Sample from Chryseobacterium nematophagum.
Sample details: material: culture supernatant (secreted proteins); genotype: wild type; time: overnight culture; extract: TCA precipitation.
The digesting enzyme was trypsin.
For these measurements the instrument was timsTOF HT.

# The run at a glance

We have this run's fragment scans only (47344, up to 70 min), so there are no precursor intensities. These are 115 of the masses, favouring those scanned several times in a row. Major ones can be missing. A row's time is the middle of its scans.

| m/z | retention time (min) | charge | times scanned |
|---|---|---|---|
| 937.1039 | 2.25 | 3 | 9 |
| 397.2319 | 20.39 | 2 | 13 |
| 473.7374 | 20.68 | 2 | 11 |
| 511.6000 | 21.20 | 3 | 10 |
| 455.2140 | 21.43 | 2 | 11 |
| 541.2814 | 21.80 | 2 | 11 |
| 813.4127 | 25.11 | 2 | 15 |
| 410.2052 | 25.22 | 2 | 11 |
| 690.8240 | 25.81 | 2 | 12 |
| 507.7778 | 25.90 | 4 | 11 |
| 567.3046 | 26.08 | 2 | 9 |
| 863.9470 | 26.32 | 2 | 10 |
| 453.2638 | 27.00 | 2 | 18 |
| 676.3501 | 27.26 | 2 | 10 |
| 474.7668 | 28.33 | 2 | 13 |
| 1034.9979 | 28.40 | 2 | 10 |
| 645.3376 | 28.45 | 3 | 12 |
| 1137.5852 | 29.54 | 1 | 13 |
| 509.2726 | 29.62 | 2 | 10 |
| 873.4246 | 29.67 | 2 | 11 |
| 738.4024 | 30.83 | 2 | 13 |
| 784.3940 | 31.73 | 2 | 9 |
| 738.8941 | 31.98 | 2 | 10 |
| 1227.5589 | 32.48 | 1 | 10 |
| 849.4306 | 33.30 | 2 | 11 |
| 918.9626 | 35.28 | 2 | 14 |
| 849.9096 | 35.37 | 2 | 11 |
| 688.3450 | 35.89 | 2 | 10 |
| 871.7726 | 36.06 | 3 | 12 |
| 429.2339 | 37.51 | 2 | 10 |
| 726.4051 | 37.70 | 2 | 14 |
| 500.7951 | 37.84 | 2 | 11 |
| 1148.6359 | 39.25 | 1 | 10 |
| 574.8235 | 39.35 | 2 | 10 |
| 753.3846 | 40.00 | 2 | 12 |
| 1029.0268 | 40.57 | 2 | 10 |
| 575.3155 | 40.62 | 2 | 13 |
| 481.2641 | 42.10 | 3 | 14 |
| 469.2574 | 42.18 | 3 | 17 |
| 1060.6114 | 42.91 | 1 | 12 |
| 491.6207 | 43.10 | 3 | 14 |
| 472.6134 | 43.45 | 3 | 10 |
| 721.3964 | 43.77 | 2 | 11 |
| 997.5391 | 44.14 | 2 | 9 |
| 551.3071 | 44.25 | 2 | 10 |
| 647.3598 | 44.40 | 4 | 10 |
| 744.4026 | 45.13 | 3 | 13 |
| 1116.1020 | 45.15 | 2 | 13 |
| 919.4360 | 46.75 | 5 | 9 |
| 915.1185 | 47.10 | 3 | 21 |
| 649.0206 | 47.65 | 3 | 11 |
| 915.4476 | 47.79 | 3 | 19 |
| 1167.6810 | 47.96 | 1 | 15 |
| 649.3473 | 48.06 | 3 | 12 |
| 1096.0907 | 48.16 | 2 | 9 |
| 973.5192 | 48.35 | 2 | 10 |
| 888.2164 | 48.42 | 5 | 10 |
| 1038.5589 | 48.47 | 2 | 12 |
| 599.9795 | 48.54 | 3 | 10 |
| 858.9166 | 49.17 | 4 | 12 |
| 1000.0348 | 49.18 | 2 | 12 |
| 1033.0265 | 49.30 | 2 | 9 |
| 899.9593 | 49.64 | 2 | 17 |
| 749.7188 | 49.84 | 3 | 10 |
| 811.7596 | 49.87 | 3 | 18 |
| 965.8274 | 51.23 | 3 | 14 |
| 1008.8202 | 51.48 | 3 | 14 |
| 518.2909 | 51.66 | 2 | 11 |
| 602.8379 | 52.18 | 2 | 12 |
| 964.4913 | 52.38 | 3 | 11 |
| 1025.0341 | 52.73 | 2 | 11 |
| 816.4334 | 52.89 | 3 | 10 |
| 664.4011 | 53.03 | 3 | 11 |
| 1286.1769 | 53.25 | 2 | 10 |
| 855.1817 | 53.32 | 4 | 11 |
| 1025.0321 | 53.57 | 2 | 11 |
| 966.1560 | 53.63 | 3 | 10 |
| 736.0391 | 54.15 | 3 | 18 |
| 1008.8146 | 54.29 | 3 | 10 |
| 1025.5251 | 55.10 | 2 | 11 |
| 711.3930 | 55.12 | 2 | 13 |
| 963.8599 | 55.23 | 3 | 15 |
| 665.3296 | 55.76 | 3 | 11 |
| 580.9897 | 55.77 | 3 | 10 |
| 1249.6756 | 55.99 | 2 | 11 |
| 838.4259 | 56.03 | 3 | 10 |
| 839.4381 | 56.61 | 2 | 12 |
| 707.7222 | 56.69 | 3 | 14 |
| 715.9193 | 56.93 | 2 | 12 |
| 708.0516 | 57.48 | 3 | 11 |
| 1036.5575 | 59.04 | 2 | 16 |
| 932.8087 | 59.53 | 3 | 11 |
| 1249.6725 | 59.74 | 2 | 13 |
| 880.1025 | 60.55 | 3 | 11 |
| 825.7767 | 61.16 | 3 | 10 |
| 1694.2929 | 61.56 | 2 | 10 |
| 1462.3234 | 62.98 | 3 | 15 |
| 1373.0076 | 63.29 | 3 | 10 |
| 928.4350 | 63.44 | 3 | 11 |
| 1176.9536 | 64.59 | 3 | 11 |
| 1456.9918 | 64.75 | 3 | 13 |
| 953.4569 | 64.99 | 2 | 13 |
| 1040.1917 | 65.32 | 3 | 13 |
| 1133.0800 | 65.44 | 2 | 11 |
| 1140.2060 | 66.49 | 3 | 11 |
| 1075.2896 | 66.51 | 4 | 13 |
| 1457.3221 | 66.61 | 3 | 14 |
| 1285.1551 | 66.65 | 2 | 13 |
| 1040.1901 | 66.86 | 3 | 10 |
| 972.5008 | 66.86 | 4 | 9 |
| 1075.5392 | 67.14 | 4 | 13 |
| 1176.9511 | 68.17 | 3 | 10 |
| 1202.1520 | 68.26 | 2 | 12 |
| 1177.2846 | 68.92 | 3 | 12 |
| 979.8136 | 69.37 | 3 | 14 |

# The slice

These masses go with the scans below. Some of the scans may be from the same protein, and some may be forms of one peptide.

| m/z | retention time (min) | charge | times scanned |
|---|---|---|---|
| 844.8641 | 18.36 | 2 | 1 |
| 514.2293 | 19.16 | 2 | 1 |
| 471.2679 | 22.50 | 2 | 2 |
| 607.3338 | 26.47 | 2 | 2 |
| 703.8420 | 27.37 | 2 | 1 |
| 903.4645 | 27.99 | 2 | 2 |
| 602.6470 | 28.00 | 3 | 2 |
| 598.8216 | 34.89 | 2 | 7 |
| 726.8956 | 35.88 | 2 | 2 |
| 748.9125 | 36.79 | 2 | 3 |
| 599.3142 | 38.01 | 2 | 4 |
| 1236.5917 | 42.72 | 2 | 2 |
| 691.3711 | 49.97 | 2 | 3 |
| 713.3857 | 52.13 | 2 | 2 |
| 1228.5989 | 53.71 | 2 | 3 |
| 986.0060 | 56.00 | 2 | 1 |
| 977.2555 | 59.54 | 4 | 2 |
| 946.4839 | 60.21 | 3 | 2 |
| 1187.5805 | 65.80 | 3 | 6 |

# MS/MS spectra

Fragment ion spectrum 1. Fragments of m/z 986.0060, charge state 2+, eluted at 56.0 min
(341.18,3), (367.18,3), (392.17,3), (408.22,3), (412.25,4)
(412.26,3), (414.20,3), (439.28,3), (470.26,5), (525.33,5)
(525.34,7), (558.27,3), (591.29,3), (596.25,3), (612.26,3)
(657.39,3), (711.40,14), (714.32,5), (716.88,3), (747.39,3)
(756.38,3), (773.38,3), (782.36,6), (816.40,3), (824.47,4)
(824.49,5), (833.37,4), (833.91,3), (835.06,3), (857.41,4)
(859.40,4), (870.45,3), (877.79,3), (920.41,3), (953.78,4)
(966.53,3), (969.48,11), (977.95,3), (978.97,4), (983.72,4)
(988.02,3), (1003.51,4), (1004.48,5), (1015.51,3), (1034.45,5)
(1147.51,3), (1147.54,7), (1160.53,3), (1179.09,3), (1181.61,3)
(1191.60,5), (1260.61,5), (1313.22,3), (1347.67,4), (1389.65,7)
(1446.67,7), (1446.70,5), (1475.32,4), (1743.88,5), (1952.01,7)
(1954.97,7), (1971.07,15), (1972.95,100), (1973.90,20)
Call: VQIALGEIINSYYDSGTK
Assignment confidence: 0.99
Peak labels: b(7) = 711.40, y(10) = 1147.54, y(12) = 1389.65, y(13) = 1446.67, b(8) = 824.49, y(11) = 1260.61, y(16) = 1743.88, b(5) = 525.33, y(9) = 1034.45, y(7) = 833.37, b(4) = 412.25, y(8) = 920.41

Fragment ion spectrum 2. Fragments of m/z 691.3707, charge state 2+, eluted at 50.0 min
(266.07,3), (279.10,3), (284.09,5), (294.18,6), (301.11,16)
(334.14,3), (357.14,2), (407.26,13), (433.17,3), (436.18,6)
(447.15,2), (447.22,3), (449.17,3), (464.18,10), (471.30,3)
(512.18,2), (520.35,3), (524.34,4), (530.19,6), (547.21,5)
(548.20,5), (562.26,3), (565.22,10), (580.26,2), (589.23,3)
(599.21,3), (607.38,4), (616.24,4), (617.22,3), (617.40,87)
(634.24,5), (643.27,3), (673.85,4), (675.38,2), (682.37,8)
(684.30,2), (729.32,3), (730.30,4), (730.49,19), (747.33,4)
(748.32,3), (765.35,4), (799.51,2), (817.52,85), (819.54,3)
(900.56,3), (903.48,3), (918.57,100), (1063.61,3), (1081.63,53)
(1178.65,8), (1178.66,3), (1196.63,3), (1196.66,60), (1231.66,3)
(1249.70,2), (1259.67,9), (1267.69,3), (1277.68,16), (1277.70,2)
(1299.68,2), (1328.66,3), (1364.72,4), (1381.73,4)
Call: NADYTSLPILFK
Assignment confidence: 0.99
Peak labels: y(8) = 918.57, y(5) = 617.40, y(7) = 817.52, y(10) = 1196.66, y(9) = 1081.63, y(6) = 730.49, b(3) = 301.11, y(3) = 407.26, b(4) = 464.18, b(5) = 565.22, y(10)-H2O = 1178.65, parent-H2O^2 = 682.37, y(2) = 294.18, a(4) = 436.18, b(5)-NH3 = 548.20, b(6)-H2O = 634.24, b(5)-H2O = 547.21, b(3)-NH3 = 284.09, parent = 1381.73, b(7)-H2O = 747.33, b(7) = 765.35, internal-PILF = 471.30, y(8)-H2O = 900.56, y(4) = 520.35, y(11) = 1267.69, b(7)-NH3 = 748.32, internal-DY = 279.10, b(4)-NH3 = 447.15, y(7)-H2O = 799.51

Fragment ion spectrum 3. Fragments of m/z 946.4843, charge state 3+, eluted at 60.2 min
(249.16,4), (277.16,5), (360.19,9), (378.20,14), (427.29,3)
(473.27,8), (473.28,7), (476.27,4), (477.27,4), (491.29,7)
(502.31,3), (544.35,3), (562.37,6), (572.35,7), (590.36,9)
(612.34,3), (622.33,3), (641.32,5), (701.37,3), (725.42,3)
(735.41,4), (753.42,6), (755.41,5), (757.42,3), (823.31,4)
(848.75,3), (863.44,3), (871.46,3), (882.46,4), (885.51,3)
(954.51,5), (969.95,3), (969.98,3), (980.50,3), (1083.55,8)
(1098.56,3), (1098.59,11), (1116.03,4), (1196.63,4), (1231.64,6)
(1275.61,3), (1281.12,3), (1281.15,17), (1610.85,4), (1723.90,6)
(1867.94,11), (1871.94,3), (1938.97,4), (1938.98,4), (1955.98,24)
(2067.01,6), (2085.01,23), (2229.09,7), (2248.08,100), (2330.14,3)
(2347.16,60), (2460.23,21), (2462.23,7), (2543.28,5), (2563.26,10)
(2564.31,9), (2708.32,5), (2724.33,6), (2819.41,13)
Call: LYTLVYESEENATKIEQALNFAYK
Assignment confidence: 0.99
Peak labels: y(19) = 2248.08, y(20) = 2347.16, y(17) = 1955.98, y(18) = 2085.01, y(21) = 2460.23, y(22)^2 = 1281.15, b(3) = 378.20, b(5) = 590.36, b(3)-H2O = 360.19, b(4)-H2O = 473.27, y(9) = 1083.55, b(5)-H2O = 572.35, b(4) = 491.29, y(18)-H2O = 2067.01, b(6) = 753.42, y(23) = 2724.33, y(8) = 954.51, y(22)-H2O = 2543.28, y(6) = 755.41, b(2) = 277.16, y(14) = 1610.85, internal-YTLV = 477.27, y(17)-NH3 = 1938.97, a(2) = 249.16, b(6)-H2O = 735.41, y(19)-NH3^2 = 1116.03, b(7) = 882.46, y(10) = 1196.63, y(20)-NH3 = 2330.14, y(17)-NH3^2 = 969.98, b(19)^2 = 1098.56

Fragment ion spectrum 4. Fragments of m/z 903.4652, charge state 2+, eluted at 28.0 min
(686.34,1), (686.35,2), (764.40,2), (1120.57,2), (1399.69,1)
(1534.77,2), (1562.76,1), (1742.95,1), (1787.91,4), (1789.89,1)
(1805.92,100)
Call: TGLKGNDGWIKNDYPK
Assignment confidence: 0.90
Peak labels: parent = 1805.92, y(13) = 1534.77, y(6) = 764.40, y(9) = 1120.57, b(7) = 686.35, b(13) = 1399.69, b(14) = 1562.76

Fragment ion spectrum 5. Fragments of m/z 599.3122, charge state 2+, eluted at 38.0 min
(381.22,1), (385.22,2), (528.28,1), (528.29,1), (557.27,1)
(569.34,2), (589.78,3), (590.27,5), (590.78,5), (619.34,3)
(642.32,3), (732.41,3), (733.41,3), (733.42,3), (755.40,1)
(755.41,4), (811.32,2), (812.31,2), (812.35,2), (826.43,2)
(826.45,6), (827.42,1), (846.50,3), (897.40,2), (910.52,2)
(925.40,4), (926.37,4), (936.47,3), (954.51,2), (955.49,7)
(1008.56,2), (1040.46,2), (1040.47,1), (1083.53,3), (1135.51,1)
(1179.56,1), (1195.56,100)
Call: IEQ(+0.98)ALNFAYK
Assignment confidence: 0.40
Other contenders: LEQ(+0.98)ALNFAYK (confidence 0.40)
Peak labels, taking the likeliest candidate: y(8) = 955.49, y(7) = 826.45, y(6) = 755.41, y(5) = 642.32, y(3) = 381.22, y(4) = 528.28

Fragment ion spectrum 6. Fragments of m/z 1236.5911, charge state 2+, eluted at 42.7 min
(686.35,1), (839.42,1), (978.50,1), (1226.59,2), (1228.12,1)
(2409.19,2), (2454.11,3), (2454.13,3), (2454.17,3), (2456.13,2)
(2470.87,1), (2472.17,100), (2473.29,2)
Call: QLGGSATAGLESSM(+15.99)STLAGNFDSVR
Assignment confidence: 0.60
Peak labels: parent = 2472.17, b(8) = 686.35, b(10)-NH3 = 839.42, y(9) = 978.50

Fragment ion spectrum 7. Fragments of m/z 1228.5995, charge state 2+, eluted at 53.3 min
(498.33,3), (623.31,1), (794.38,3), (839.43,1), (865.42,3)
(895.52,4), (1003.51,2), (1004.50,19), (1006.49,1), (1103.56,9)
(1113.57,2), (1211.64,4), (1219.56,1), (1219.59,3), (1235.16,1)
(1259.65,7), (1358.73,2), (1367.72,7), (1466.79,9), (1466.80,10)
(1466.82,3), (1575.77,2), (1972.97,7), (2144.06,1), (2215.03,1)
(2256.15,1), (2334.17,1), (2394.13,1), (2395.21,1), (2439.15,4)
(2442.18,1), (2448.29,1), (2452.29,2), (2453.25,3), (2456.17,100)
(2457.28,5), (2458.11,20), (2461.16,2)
Call: QLGGSATAGLESSMSTLAGNFDSVR
Assignment confidence: 0.60
Peak labels: parent = 2456.17, parent-H2O^2 = 1219.59, y(8) = 865.42, y(7) = 794.38, y(23) = 2215.03, b(10)-NH3 = 839.43, y(5) = 623.31

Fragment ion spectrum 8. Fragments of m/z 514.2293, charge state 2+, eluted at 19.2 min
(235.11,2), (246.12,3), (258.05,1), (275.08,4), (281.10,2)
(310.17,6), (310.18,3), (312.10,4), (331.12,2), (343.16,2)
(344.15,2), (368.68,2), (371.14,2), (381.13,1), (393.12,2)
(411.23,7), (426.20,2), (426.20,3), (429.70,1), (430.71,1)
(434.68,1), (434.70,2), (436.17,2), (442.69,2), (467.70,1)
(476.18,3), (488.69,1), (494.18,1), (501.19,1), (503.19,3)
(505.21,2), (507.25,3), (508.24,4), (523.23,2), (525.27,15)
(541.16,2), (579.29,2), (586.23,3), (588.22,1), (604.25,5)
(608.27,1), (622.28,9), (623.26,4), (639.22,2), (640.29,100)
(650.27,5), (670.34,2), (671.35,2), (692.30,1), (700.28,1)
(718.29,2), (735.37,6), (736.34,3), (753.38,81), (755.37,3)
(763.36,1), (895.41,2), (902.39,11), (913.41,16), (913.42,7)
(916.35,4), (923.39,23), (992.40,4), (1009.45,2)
Call: NC(+57.02)IDNTYK
Assignment confidence: 0.99
Peak labels: y(5) = 640.29, y(6) = 753.38, y(7) = 913.41, y(4) = 525.27, y(5)-H2O = 622.28, y(3) = 411.23, y(2) = 310.17, y(6)-H2O = 735.37, y(5)-NH3 = 623.26, b(2) = 275.08, y(4)-NH3 = 508.24, y(4)-H2O = 507.25, y(6)-NH3 = 736.34, b(4) = 503.19, b(6) = 718.29, b(3)-NH3 = 371.14, y(6)-NH3^2 = 368.68, y(7)-H2O = 895.41, b(6)-H2O = 700.28, internal-DNTY = 494.18, b(2)-NH3 = 258.05

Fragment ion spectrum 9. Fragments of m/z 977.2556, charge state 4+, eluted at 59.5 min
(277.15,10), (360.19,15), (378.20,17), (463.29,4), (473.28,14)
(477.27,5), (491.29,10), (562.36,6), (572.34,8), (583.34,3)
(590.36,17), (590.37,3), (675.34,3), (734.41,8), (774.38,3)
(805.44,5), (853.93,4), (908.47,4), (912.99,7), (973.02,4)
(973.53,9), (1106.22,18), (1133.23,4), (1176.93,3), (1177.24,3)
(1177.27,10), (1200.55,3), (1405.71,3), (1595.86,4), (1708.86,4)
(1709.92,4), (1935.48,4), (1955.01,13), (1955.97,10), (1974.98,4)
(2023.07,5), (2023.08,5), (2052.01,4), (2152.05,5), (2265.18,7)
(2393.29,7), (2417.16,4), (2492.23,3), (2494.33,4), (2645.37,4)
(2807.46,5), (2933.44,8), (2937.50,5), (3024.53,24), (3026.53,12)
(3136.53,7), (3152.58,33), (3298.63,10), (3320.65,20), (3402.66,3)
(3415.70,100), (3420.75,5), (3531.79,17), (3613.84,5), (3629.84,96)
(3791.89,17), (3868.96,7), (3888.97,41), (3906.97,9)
Against scan 3, the neutral mass is about 1068.56 Da heavier. The peaks in common include scan 3's b(2), b(3), b(4) and b(5). Moved by the same mass: that scan's y(8) to 2023.07 (y(19) here), y(10) to 2265.18 (y(21) here), y(17) to 3024.53 (y(28) here), y(20) to 3415.70 (y(31) here).
Call: LYTLVYESEENATKIEQALNFAYKNPAASITASQK
Assignment confidence: 0.90
Peak labels: y(31) = 3415.70, y(33) = 3629.84, y(28) = 3024.53, y(30)^3 = 1106.22, b(3) = 378.20, b(5) = 590.36, b(3)-H2O = 360.19, b(4)-H2O = 473.28, y(30)-H2O = 3298.63, y(32)^3 13C = 1177.27, b(4) = 491.29, b(2) = 277.15, y(10) = 973.53, b(5)-H2O = 572.34, b(25) = 2933.44, y(7) = 734.41, y(29)-NH3 = 3136.53, y(21) = 2265.18, y(22) = 2393.29, a(5) = 562.36, y(8) = 805.44, internal-YTLV = 477.27, y(19) = 2023.07, y(27) = 2937.50, y(23) = 2494.33, a(4) = 463.29, y(32)^3 = 1176.93

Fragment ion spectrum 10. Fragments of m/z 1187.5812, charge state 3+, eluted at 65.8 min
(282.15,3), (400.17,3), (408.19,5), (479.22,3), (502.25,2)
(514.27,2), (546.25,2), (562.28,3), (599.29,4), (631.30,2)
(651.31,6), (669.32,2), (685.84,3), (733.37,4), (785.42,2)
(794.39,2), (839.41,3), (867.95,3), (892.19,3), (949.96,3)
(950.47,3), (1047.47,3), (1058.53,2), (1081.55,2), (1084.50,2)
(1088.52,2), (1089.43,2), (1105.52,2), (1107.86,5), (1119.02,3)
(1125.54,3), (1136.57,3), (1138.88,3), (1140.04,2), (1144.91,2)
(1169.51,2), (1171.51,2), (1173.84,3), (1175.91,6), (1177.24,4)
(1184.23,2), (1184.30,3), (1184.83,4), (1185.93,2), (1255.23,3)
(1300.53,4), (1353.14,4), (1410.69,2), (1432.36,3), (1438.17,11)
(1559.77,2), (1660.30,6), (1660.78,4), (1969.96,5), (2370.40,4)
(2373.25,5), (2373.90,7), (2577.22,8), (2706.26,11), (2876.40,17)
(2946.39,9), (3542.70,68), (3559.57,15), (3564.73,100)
Call: QLGGSATAGLESSMSTLAGNFDSVRDFVVTGAEASK
Assignment confidence: 0.90
Peak labels: y(28)^2 = 1438.17, y(29) = 2946.39, y(34)^2 = 1660.30, y(19) = 1969.96, y(26)^2 = 1353.14, y(6) = 562.28, y(18)^2 = 949.96, b(3)-NH3 = 282.15, b(10)-NH3 = 839.41, b(6) = 514.27, y(31)^2 = 1559.77, b(8)-NH3 = 669.32

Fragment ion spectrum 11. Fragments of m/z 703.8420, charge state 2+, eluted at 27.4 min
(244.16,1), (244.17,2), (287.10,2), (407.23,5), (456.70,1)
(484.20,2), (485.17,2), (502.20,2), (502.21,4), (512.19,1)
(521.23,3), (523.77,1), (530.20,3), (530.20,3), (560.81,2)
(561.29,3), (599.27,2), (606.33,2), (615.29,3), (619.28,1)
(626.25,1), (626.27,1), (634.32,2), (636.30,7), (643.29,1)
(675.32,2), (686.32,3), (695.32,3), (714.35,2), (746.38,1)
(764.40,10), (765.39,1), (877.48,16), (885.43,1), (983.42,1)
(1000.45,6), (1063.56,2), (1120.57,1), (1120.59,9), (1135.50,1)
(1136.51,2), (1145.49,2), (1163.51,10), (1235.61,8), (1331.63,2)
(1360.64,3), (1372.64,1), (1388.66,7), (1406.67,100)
Compared with scan 4, this peptide measures about 399.25 Da lighter. Recurring here: that scan's y(6) and y(9). Moved by the same mass: scan 4's b(13) to 1000.45 (b(9) here), b(14) to 1163.51 (b(10) here).
Call: GNDGWIKNDYPK
Assignment confidence: 0.99
Peak labels: parent = 1406.67, y(7) = 877.48, y(6) = 764.40, b(10) = 1163.51, y(10) = 1235.61, y(5) = 636.30, b(9) = 1000.45, y(3) = 407.23, b(5) = 530.20, parent-NH3^2 = 695.32, a(6) = 615.29, internal-KNDY = 521.23, y(8) = 1063.56, y(2) = 244.17, y(11)^2 = 675.32, b(10)-H2O = 1145.49, y(11)-H2O = 1331.63, b(3) = 287.10, b(6)-NH3 = 626.25, y(6)-H2O = 746.38, y(9) = 1120.57, b(9)-NH3 = 983.42, b(8) = 885.43, y(8)-NH3^2 = 523.77, y(5)-NH3 = 619.28, b(6) = 643.29, b(5)-H2O = 512.19

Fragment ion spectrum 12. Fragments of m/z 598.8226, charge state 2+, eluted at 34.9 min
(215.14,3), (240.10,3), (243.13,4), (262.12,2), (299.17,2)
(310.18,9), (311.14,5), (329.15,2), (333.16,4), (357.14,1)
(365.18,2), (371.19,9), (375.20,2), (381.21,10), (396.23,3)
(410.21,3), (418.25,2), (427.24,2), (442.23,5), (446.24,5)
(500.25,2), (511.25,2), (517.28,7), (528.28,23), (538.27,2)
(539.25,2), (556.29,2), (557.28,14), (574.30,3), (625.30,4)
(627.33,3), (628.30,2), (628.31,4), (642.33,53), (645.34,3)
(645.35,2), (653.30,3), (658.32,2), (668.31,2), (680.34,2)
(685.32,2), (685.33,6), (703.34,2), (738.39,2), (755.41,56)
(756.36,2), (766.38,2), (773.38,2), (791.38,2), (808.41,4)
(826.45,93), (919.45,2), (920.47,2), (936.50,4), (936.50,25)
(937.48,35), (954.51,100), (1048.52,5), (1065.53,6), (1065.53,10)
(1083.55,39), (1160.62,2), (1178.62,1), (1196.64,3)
Call: IEQALNFAYK
Assignment confidence: 0.50
Other contenders: LEQALNFAYK (confidence 0.50)
Peak labels, taking the likeliest candidate: y(8) = 954.51, y(7) = 826.45, y(6) = 755.41, y(5) = 642.33, y(9) = 1083.55, y(8)-NH3 = 937.48, y(4) = 528.28, y(9)-H2O = 1065.53, y(3) = 381.21, b(3) = 371.19, y(2) = 310.18, b(4) = 442.23, internal-ALNF = 446.24, internal-EQA-H2O = 311.14, y(5)-NH3 = 625.30, internal-NFA = 333.16, b(2) = 243.13, a(2) = 215.14, parent = 1196.64, internal-LNF = 375.20, y(6)-NH3 = 738.39, internal-QALN = 427.24, internal-EQA = 329.15, internal-NF = 262.12

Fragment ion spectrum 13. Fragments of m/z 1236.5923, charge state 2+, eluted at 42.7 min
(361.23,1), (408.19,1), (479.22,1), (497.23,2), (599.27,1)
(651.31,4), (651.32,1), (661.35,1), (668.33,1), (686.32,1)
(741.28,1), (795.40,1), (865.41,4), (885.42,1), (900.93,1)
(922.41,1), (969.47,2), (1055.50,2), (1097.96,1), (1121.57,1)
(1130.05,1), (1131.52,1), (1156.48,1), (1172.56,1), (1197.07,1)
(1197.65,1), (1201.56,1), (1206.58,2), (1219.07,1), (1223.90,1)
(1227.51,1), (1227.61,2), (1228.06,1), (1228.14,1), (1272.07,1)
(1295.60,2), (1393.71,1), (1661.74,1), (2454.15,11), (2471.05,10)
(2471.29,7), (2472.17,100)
Call: QLGGSATAGLESSM(+15.99)STLAGNFDSVR
Assignment confidence: 0.60
Peak labels: parent = 2472.17, y(8) = 865.41, b(12)-NH3 = 1055.50, b(6)-NH3 = 497.23, y(12)-H2O = 1295.60, b(8)-H2O = 668.33, y(24)^2 = 1172.56, parent-NH3^2 = 1228.06, b(18)-NH3 = 1661.74, y(17)-NH3^2 = 885.42

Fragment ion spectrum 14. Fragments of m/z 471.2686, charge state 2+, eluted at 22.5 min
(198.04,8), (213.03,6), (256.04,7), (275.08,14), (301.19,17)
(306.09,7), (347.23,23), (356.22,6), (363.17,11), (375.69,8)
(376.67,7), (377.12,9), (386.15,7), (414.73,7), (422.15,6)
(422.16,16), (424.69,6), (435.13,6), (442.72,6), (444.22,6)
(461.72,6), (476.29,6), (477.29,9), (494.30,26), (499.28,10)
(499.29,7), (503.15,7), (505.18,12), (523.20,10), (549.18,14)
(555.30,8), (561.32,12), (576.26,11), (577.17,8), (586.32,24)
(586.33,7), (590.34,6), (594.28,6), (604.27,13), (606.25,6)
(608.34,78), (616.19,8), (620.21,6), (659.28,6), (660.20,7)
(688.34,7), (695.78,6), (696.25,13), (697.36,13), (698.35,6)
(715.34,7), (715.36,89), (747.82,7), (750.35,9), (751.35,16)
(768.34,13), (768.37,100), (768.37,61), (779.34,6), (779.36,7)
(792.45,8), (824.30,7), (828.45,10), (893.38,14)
Call: LIESPTPGK
Assignment confidence: 0.99
Peak labels: y(7) = 715.36, y(6) = 586.32, y(3) = 301.19, y(7)-H2O = 697.36, y(8) = 828.45, y(8)^2 = 414.73, y(5) = 499.29, y(7)-NH3 = 698.35, b(3) = 356.22

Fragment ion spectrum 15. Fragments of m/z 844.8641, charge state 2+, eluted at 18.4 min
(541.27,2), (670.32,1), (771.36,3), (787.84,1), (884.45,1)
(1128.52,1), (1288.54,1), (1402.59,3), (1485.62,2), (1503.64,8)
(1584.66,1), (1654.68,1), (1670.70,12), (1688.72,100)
Call: NATNC(+57.02)EDITEHQEK
Assignment confidence: 0.99
Peak labels: parent = 1688.72, y(12) = 1503.64, y(6) = 771.36, y(11) = 1402.59, y(4) = 541.27, y(12)-H2O = 1485.62, y(10) = 1288.54, y(9) = 1128.52, y(7) = 884.45, y(13)^2 = 787.84, y(5) = 670.32

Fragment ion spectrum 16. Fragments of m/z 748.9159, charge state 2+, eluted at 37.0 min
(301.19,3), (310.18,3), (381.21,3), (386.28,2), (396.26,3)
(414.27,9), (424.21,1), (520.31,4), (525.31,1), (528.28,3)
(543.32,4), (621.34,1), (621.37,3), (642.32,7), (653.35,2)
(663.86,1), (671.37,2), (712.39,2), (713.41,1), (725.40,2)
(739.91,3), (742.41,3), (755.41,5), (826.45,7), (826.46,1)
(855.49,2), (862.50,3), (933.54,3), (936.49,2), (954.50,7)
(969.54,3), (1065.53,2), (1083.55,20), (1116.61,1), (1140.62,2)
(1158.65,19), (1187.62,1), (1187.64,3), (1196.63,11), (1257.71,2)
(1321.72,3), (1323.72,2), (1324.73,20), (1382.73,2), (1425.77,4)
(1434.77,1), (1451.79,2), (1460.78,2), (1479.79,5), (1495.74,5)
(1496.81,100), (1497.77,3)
Relative to scan 3, the neutral mass is about 1340.61 Da lighter. Shared peaks include scan 3's y(6), y(8), y(9) and y(10).
Call: ATKIEQALNFAYK
Assignment confidence: 0.99
Peak labels: parent = 1496.81, y(11) = 1324.73, y(9) = 1083.55, y(10) = 1196.63, b(4) = 414.27, y(8) = 954.50, y(5) = 642.32, y(7) = 826.45, y(6) = 755.41, b(5) = 543.32, y(12) = 1425.77, y(4) = 528.28, b(4)-H2O = 396.26, parent-H2O^2 = 739.91, y(3) = 381.21, b(7) = 742.41, y(2) = 310.18, b(9) = 969.54, b(3) = 301.19, b(11) = 1187.64, a(4) = 386.28, b(6) = 671.37, b(8) = 855.49, y(9)-H2O = 1065.53, b(5)-H2O = 525.31, b(10) = 1116.61
Probably co-isolated: SSYPQAQLTPYIK, 2+, precursor 748.40. Ions: y(4) = 520.31, y(5) = 621.37, y(7) = 862.50, y(8) = 933.54, y(10) = 1158.65, y(11) = 1321.72

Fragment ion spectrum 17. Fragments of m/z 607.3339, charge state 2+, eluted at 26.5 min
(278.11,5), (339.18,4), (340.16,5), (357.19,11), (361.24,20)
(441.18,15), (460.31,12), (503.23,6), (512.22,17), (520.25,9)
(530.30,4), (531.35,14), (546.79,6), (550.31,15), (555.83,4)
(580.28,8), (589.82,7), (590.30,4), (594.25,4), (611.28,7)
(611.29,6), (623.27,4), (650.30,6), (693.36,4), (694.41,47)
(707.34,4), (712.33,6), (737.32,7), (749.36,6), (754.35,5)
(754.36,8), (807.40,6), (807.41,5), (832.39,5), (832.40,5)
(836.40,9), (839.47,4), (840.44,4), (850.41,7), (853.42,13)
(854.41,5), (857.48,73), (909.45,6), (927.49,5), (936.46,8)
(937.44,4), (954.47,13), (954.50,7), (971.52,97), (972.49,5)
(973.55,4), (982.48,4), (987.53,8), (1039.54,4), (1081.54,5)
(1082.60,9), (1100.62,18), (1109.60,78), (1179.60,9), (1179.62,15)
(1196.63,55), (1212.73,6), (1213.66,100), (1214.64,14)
Call: NKNYYAVTLK
Assignment confidence: 0.99
Peak labels: parent = 1213.66, y(8) = 971.52, y(7) = 857.48, y(6) = 694.41, y(3) = 361.24, y(9)^2 = 550.31, y(5) = 531.35, b(7) = 853.42, b(8) = 954.47, y(4) = 460.31, b(3) = 357.19, b(4) = 520.25, b(7)-NH3 = 836.40, y(9)-NH3 = 1082.60, b(8)-H2O = 936.46, b(6)-NH3 = 737.32, y(8)-NH3 = 954.50, b(4)-NH3 = 503.23, b(6) = 754.35, internal-NY = 278.11, b(3)-NH3 = 340.16, b(8)-NH3 = 937.44, b(3)-H2O = 339.18, y(7)-H2O = 839.47

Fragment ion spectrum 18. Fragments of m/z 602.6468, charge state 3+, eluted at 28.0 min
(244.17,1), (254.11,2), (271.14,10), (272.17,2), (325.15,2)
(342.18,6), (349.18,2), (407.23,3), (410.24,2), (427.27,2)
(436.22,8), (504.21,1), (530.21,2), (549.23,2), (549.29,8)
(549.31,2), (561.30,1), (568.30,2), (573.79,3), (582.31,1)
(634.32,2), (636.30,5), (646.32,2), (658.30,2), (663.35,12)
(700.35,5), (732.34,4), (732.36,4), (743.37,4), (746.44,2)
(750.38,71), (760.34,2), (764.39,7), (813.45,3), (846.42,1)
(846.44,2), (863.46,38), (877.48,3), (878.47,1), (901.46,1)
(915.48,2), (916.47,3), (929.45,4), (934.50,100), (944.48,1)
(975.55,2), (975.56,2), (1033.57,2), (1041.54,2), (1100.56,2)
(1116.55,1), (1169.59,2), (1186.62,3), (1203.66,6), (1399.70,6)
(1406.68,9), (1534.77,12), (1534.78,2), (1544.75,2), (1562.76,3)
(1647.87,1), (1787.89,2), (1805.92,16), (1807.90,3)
Same neutral mass as scan 4, in a different charge state and at about the same time. Recurring here: that scan's b(13), b(14), y(6) and y(13).
Call: TGLKGNDGWIKNDYPK
Assignment confidence: 0.99
Peak labels: parent = 1805.92, y(13) = 1534.77, y(12) = 1406.68, y(6) = 764.39, b(13) = 1399.70, y(5) = 636.30, b(13)^2 = 700.35, b(8) = 743.37, b(9) = 929.45, y(3) = 407.23, y(7) = 877.48, b(14) = 1562.76, b(12)-NH3^2 = 634.32, b(14)-H2O = 1544.75, y(2) = 244.17, y(14) = 1647.87
Probably co-isolated: NGVAISNLSSSR, 2+, precursor 602.82. Ions: b(3) = 271.14, b(4) = 342.18, y(3) = 349.18, y(4) = 436.22, y(6) = 663.35, y(7) = 750.38, y(8) = 863.46, y(9) = 934.50, y(10) = 1033.57

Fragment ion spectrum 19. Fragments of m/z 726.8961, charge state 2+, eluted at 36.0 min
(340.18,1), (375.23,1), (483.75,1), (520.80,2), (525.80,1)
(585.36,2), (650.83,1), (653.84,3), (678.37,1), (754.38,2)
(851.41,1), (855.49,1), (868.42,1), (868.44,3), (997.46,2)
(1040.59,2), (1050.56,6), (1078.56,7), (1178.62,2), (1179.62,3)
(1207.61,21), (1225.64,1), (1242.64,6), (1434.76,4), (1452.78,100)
Call: PISDQGRNPIEVK
Assignment confidence: 0.99
Peak labels: parent = 1452.78, b(11) = 1207.61, b(10) = 1078.56, y(11) = 1242.64, a(10) = 1050.56, b(12)^2 = 653.84, y(5) = 585.36, b(7) = 754.38, y(9)^2 = 520.80, y(9) = 1040.59, y(3) = 375.23, b(8) = 868.42, y(12)^2 = 678.37, b(8)-NH3 = 851.41, internal-PIE = 340.18, y(7) = 855.49, y(11)-NH3 = 1225.64

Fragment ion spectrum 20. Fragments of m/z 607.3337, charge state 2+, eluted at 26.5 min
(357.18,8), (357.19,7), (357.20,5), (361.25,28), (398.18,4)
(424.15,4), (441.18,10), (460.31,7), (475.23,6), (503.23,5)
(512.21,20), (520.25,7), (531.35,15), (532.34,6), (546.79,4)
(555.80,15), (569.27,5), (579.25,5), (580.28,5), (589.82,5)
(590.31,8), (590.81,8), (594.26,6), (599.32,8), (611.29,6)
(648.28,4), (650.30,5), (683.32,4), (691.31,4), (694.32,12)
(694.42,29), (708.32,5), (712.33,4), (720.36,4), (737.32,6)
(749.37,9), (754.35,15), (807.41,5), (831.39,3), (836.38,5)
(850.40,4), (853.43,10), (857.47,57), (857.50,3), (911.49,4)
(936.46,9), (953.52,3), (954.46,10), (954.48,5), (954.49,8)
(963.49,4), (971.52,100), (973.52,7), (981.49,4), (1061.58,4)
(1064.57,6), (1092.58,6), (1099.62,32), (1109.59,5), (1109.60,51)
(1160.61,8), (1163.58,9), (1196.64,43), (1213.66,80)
The same precursor as scan 17 and at about the same time. The peaks in common include scan 17's b(7), b(8), y(3), y(4), y(5), y(6), y(7) and y(8).
Call: NKNYYAVTLK
Assignment confidence: 0.99
Peak labels: y(8) = 971.52, parent = 1213.66, y(7) = 857.47, y(9) = 1099.62, y(6) = 694.42, y(3) = 361.25, internal-NYYA = 512.21, b(6) = 754.35, y(5) = 531.35, b(7) = 853.43, b(8) = 954.46, internal-NYY = 441.18, b(8)-H2O = 936.46, y(8)-NH3 = 954.49, b(3) = 357.19, b(4) = 520.25, y(4) = 460.31, b(6)-NH3 = 737.32, internal-KNYY = 569.27, b(7)-NH3 = 836.38, b(4)-NH3 = 503.23, b(5) = 683.32, y(8)-H2O = 953.52

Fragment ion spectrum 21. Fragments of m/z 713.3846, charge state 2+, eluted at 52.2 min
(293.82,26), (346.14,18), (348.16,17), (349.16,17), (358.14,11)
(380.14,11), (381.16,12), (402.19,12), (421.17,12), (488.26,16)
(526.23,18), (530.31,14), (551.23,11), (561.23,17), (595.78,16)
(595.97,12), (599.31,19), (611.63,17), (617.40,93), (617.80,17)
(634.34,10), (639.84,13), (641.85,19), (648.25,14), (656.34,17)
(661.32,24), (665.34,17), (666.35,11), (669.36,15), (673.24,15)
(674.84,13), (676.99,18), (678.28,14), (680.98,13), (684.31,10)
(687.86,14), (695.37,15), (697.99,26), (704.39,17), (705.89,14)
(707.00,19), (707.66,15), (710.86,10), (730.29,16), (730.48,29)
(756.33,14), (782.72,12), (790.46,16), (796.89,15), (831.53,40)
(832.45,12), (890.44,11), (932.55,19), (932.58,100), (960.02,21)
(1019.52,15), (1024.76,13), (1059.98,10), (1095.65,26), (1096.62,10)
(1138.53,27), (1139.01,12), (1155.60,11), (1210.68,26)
Call: NTDYTTLPILFK
Assignment confidence: 0.99
Peak labels: y(8) = 932.58, y(5) = 617.40, y(7) = 831.53, y(6) = 730.48, y(9) = 1095.65, y(10) = 1210.68, parent-H2O^2 = 704.39, b(9) = 1019.52, b(6)-H2O = 678.28, internal-TDY = 380.14

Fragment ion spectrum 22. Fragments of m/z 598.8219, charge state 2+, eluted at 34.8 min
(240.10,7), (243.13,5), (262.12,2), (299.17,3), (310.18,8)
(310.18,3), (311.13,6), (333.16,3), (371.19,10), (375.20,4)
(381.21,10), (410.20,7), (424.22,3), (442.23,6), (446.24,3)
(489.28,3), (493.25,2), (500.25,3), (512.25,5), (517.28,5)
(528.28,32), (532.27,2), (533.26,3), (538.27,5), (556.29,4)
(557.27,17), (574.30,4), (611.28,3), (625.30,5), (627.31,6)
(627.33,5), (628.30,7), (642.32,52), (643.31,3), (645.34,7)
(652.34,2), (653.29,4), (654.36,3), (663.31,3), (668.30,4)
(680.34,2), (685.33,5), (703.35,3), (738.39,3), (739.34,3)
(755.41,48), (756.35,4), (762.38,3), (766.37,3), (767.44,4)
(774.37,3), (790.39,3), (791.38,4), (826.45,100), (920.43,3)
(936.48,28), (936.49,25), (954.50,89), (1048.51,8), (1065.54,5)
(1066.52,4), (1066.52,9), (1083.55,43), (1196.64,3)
Call: IEQALNFAYK
Assignment confidence: 0.50
Other contenders: LEQALNFAYK (confidence 0.50)
Peak labels, taking the likeliest candidate: y(7) = 826.45, y(8) = 954.50, y(5) = 642.32, y(6) = 755.41, y(9) = 1083.55, y(4) = 528.28, y(3) = 381.21, b(3) = 371.19, y(9)-NH3 = 1066.52, y(2) = 310.18, b(4) = 442.23, y(5)-NH3 = 625.30, b(2) = 243.13, y(9)-H2O = 1065.54, internal-LNF = 375.20, internal-ALN = 299.17, parent = 1196.64, y(6)-NH3 = 738.39, internal-NFA = 333.16, b(4)-H2O = 424.22, internal-NF = 262.12

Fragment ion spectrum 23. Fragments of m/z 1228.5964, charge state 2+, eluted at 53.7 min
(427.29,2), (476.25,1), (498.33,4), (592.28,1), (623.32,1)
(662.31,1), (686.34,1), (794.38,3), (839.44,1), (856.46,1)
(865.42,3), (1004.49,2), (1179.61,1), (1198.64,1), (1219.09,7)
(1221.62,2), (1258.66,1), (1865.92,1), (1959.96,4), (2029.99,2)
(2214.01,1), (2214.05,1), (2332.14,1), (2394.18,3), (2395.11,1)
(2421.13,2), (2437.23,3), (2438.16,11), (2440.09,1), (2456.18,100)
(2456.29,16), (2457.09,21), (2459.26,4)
Call: QLGGSATAGLESSMSTLAGNFDSVR
Assignment confidence: 0.90
Peak labels: parent = 2456.18, y(8) = 865.42, y(7) = 794.38, y(4) = 476.25, b(8) = 686.34, y(5) = 623.32, b(10)-NH3 = 839.44, b(10) = 856.46

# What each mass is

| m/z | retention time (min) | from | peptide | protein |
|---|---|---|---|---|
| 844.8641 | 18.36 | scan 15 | NATNC(+57.02)EDITEHQEK | Streptolysin O (A0A3M7LEK3) |
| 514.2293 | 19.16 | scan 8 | NC(+57.02)IDNTYK | Streptolysin O (A0A3M7LEK3) |
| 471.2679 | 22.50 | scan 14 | LIESPTPGK | Streptolysin O (A0A3M7LEK3) |
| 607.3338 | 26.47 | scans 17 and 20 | NKNYYAVTLK | Streptolysin O (A0A3M7LEK3) |
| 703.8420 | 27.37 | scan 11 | GNDGWIKNDYPK | Streptolysin O (A0A3M7LEK3) |
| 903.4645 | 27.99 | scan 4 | TGLKGNDGWIKNDYPK | Streptolysin O (A0A3M7LEK3) |
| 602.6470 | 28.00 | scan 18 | TGLKGNDGWIKNDYPK | Streptolysin O (A0A3M7LEK3) |
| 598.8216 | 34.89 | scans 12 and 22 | IEQALNFAYK (I or L uncertain) | Streptolysin O (A0A3M7LEK3) |
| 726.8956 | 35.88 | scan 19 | PISDQGRNPIEVK | Streptolysin O (A0A3M7LEK3) |
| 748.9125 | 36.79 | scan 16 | ATKIEQALNFAYK | Streptolysin O (A0A3M7LEK3) |
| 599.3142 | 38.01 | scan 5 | IEQ(+0.98)ALNFAYK (I or L uncertain) | Streptolysin O (A0A3M7LEK3) |
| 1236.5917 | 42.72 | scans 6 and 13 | QLGGSATAGLESSM(+15.99)STLAGNFDSVR (uncertain) | Streptolysin O (A0A3M7LEK3), if the peptide is right |
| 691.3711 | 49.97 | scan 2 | NADYTSLPILFK | Streptolysin O (A0A3M7LEK3) |
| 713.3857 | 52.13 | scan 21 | NTDYTTLPILFK | a variant or close relative of Streptolysin O (A0A3M7LEK3) |
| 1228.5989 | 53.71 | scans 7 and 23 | QLGGSATAGLESSMSTLAGNFDSVR | Streptolysin O (A0A3M7LEK3) |
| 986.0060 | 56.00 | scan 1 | VQIALGEIINSYYDSGTK | Streptolysin O (A0A3M7LEK3) |
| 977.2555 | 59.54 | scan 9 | LYTLVYESEENATKIEQALNFAYKNPAASITASQK | Streptolysin O (A0A3M7LEK3) |
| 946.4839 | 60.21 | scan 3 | LYTLVYESEENATKIEQALNFAYK | Streptolysin O (A0A3M7LEK3) |
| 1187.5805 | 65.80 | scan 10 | QLGGSATAGLESSMSTLAGNFDSVRDFVVTGAEASK | Streptolysin O (A0A3M7LEK3) |

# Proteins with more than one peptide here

- Scans 1, 2, 3, 4, 5, 8, 9, 10, 11, 12, 14, 15, 16, 17, 18, 19, 20, 21, 22 and 23: 16 peptides of Streptolysin O (D1632_04100, A0A3M7LEK3) or of its close relatives. Scans 6, 7 and 13 may belong here too.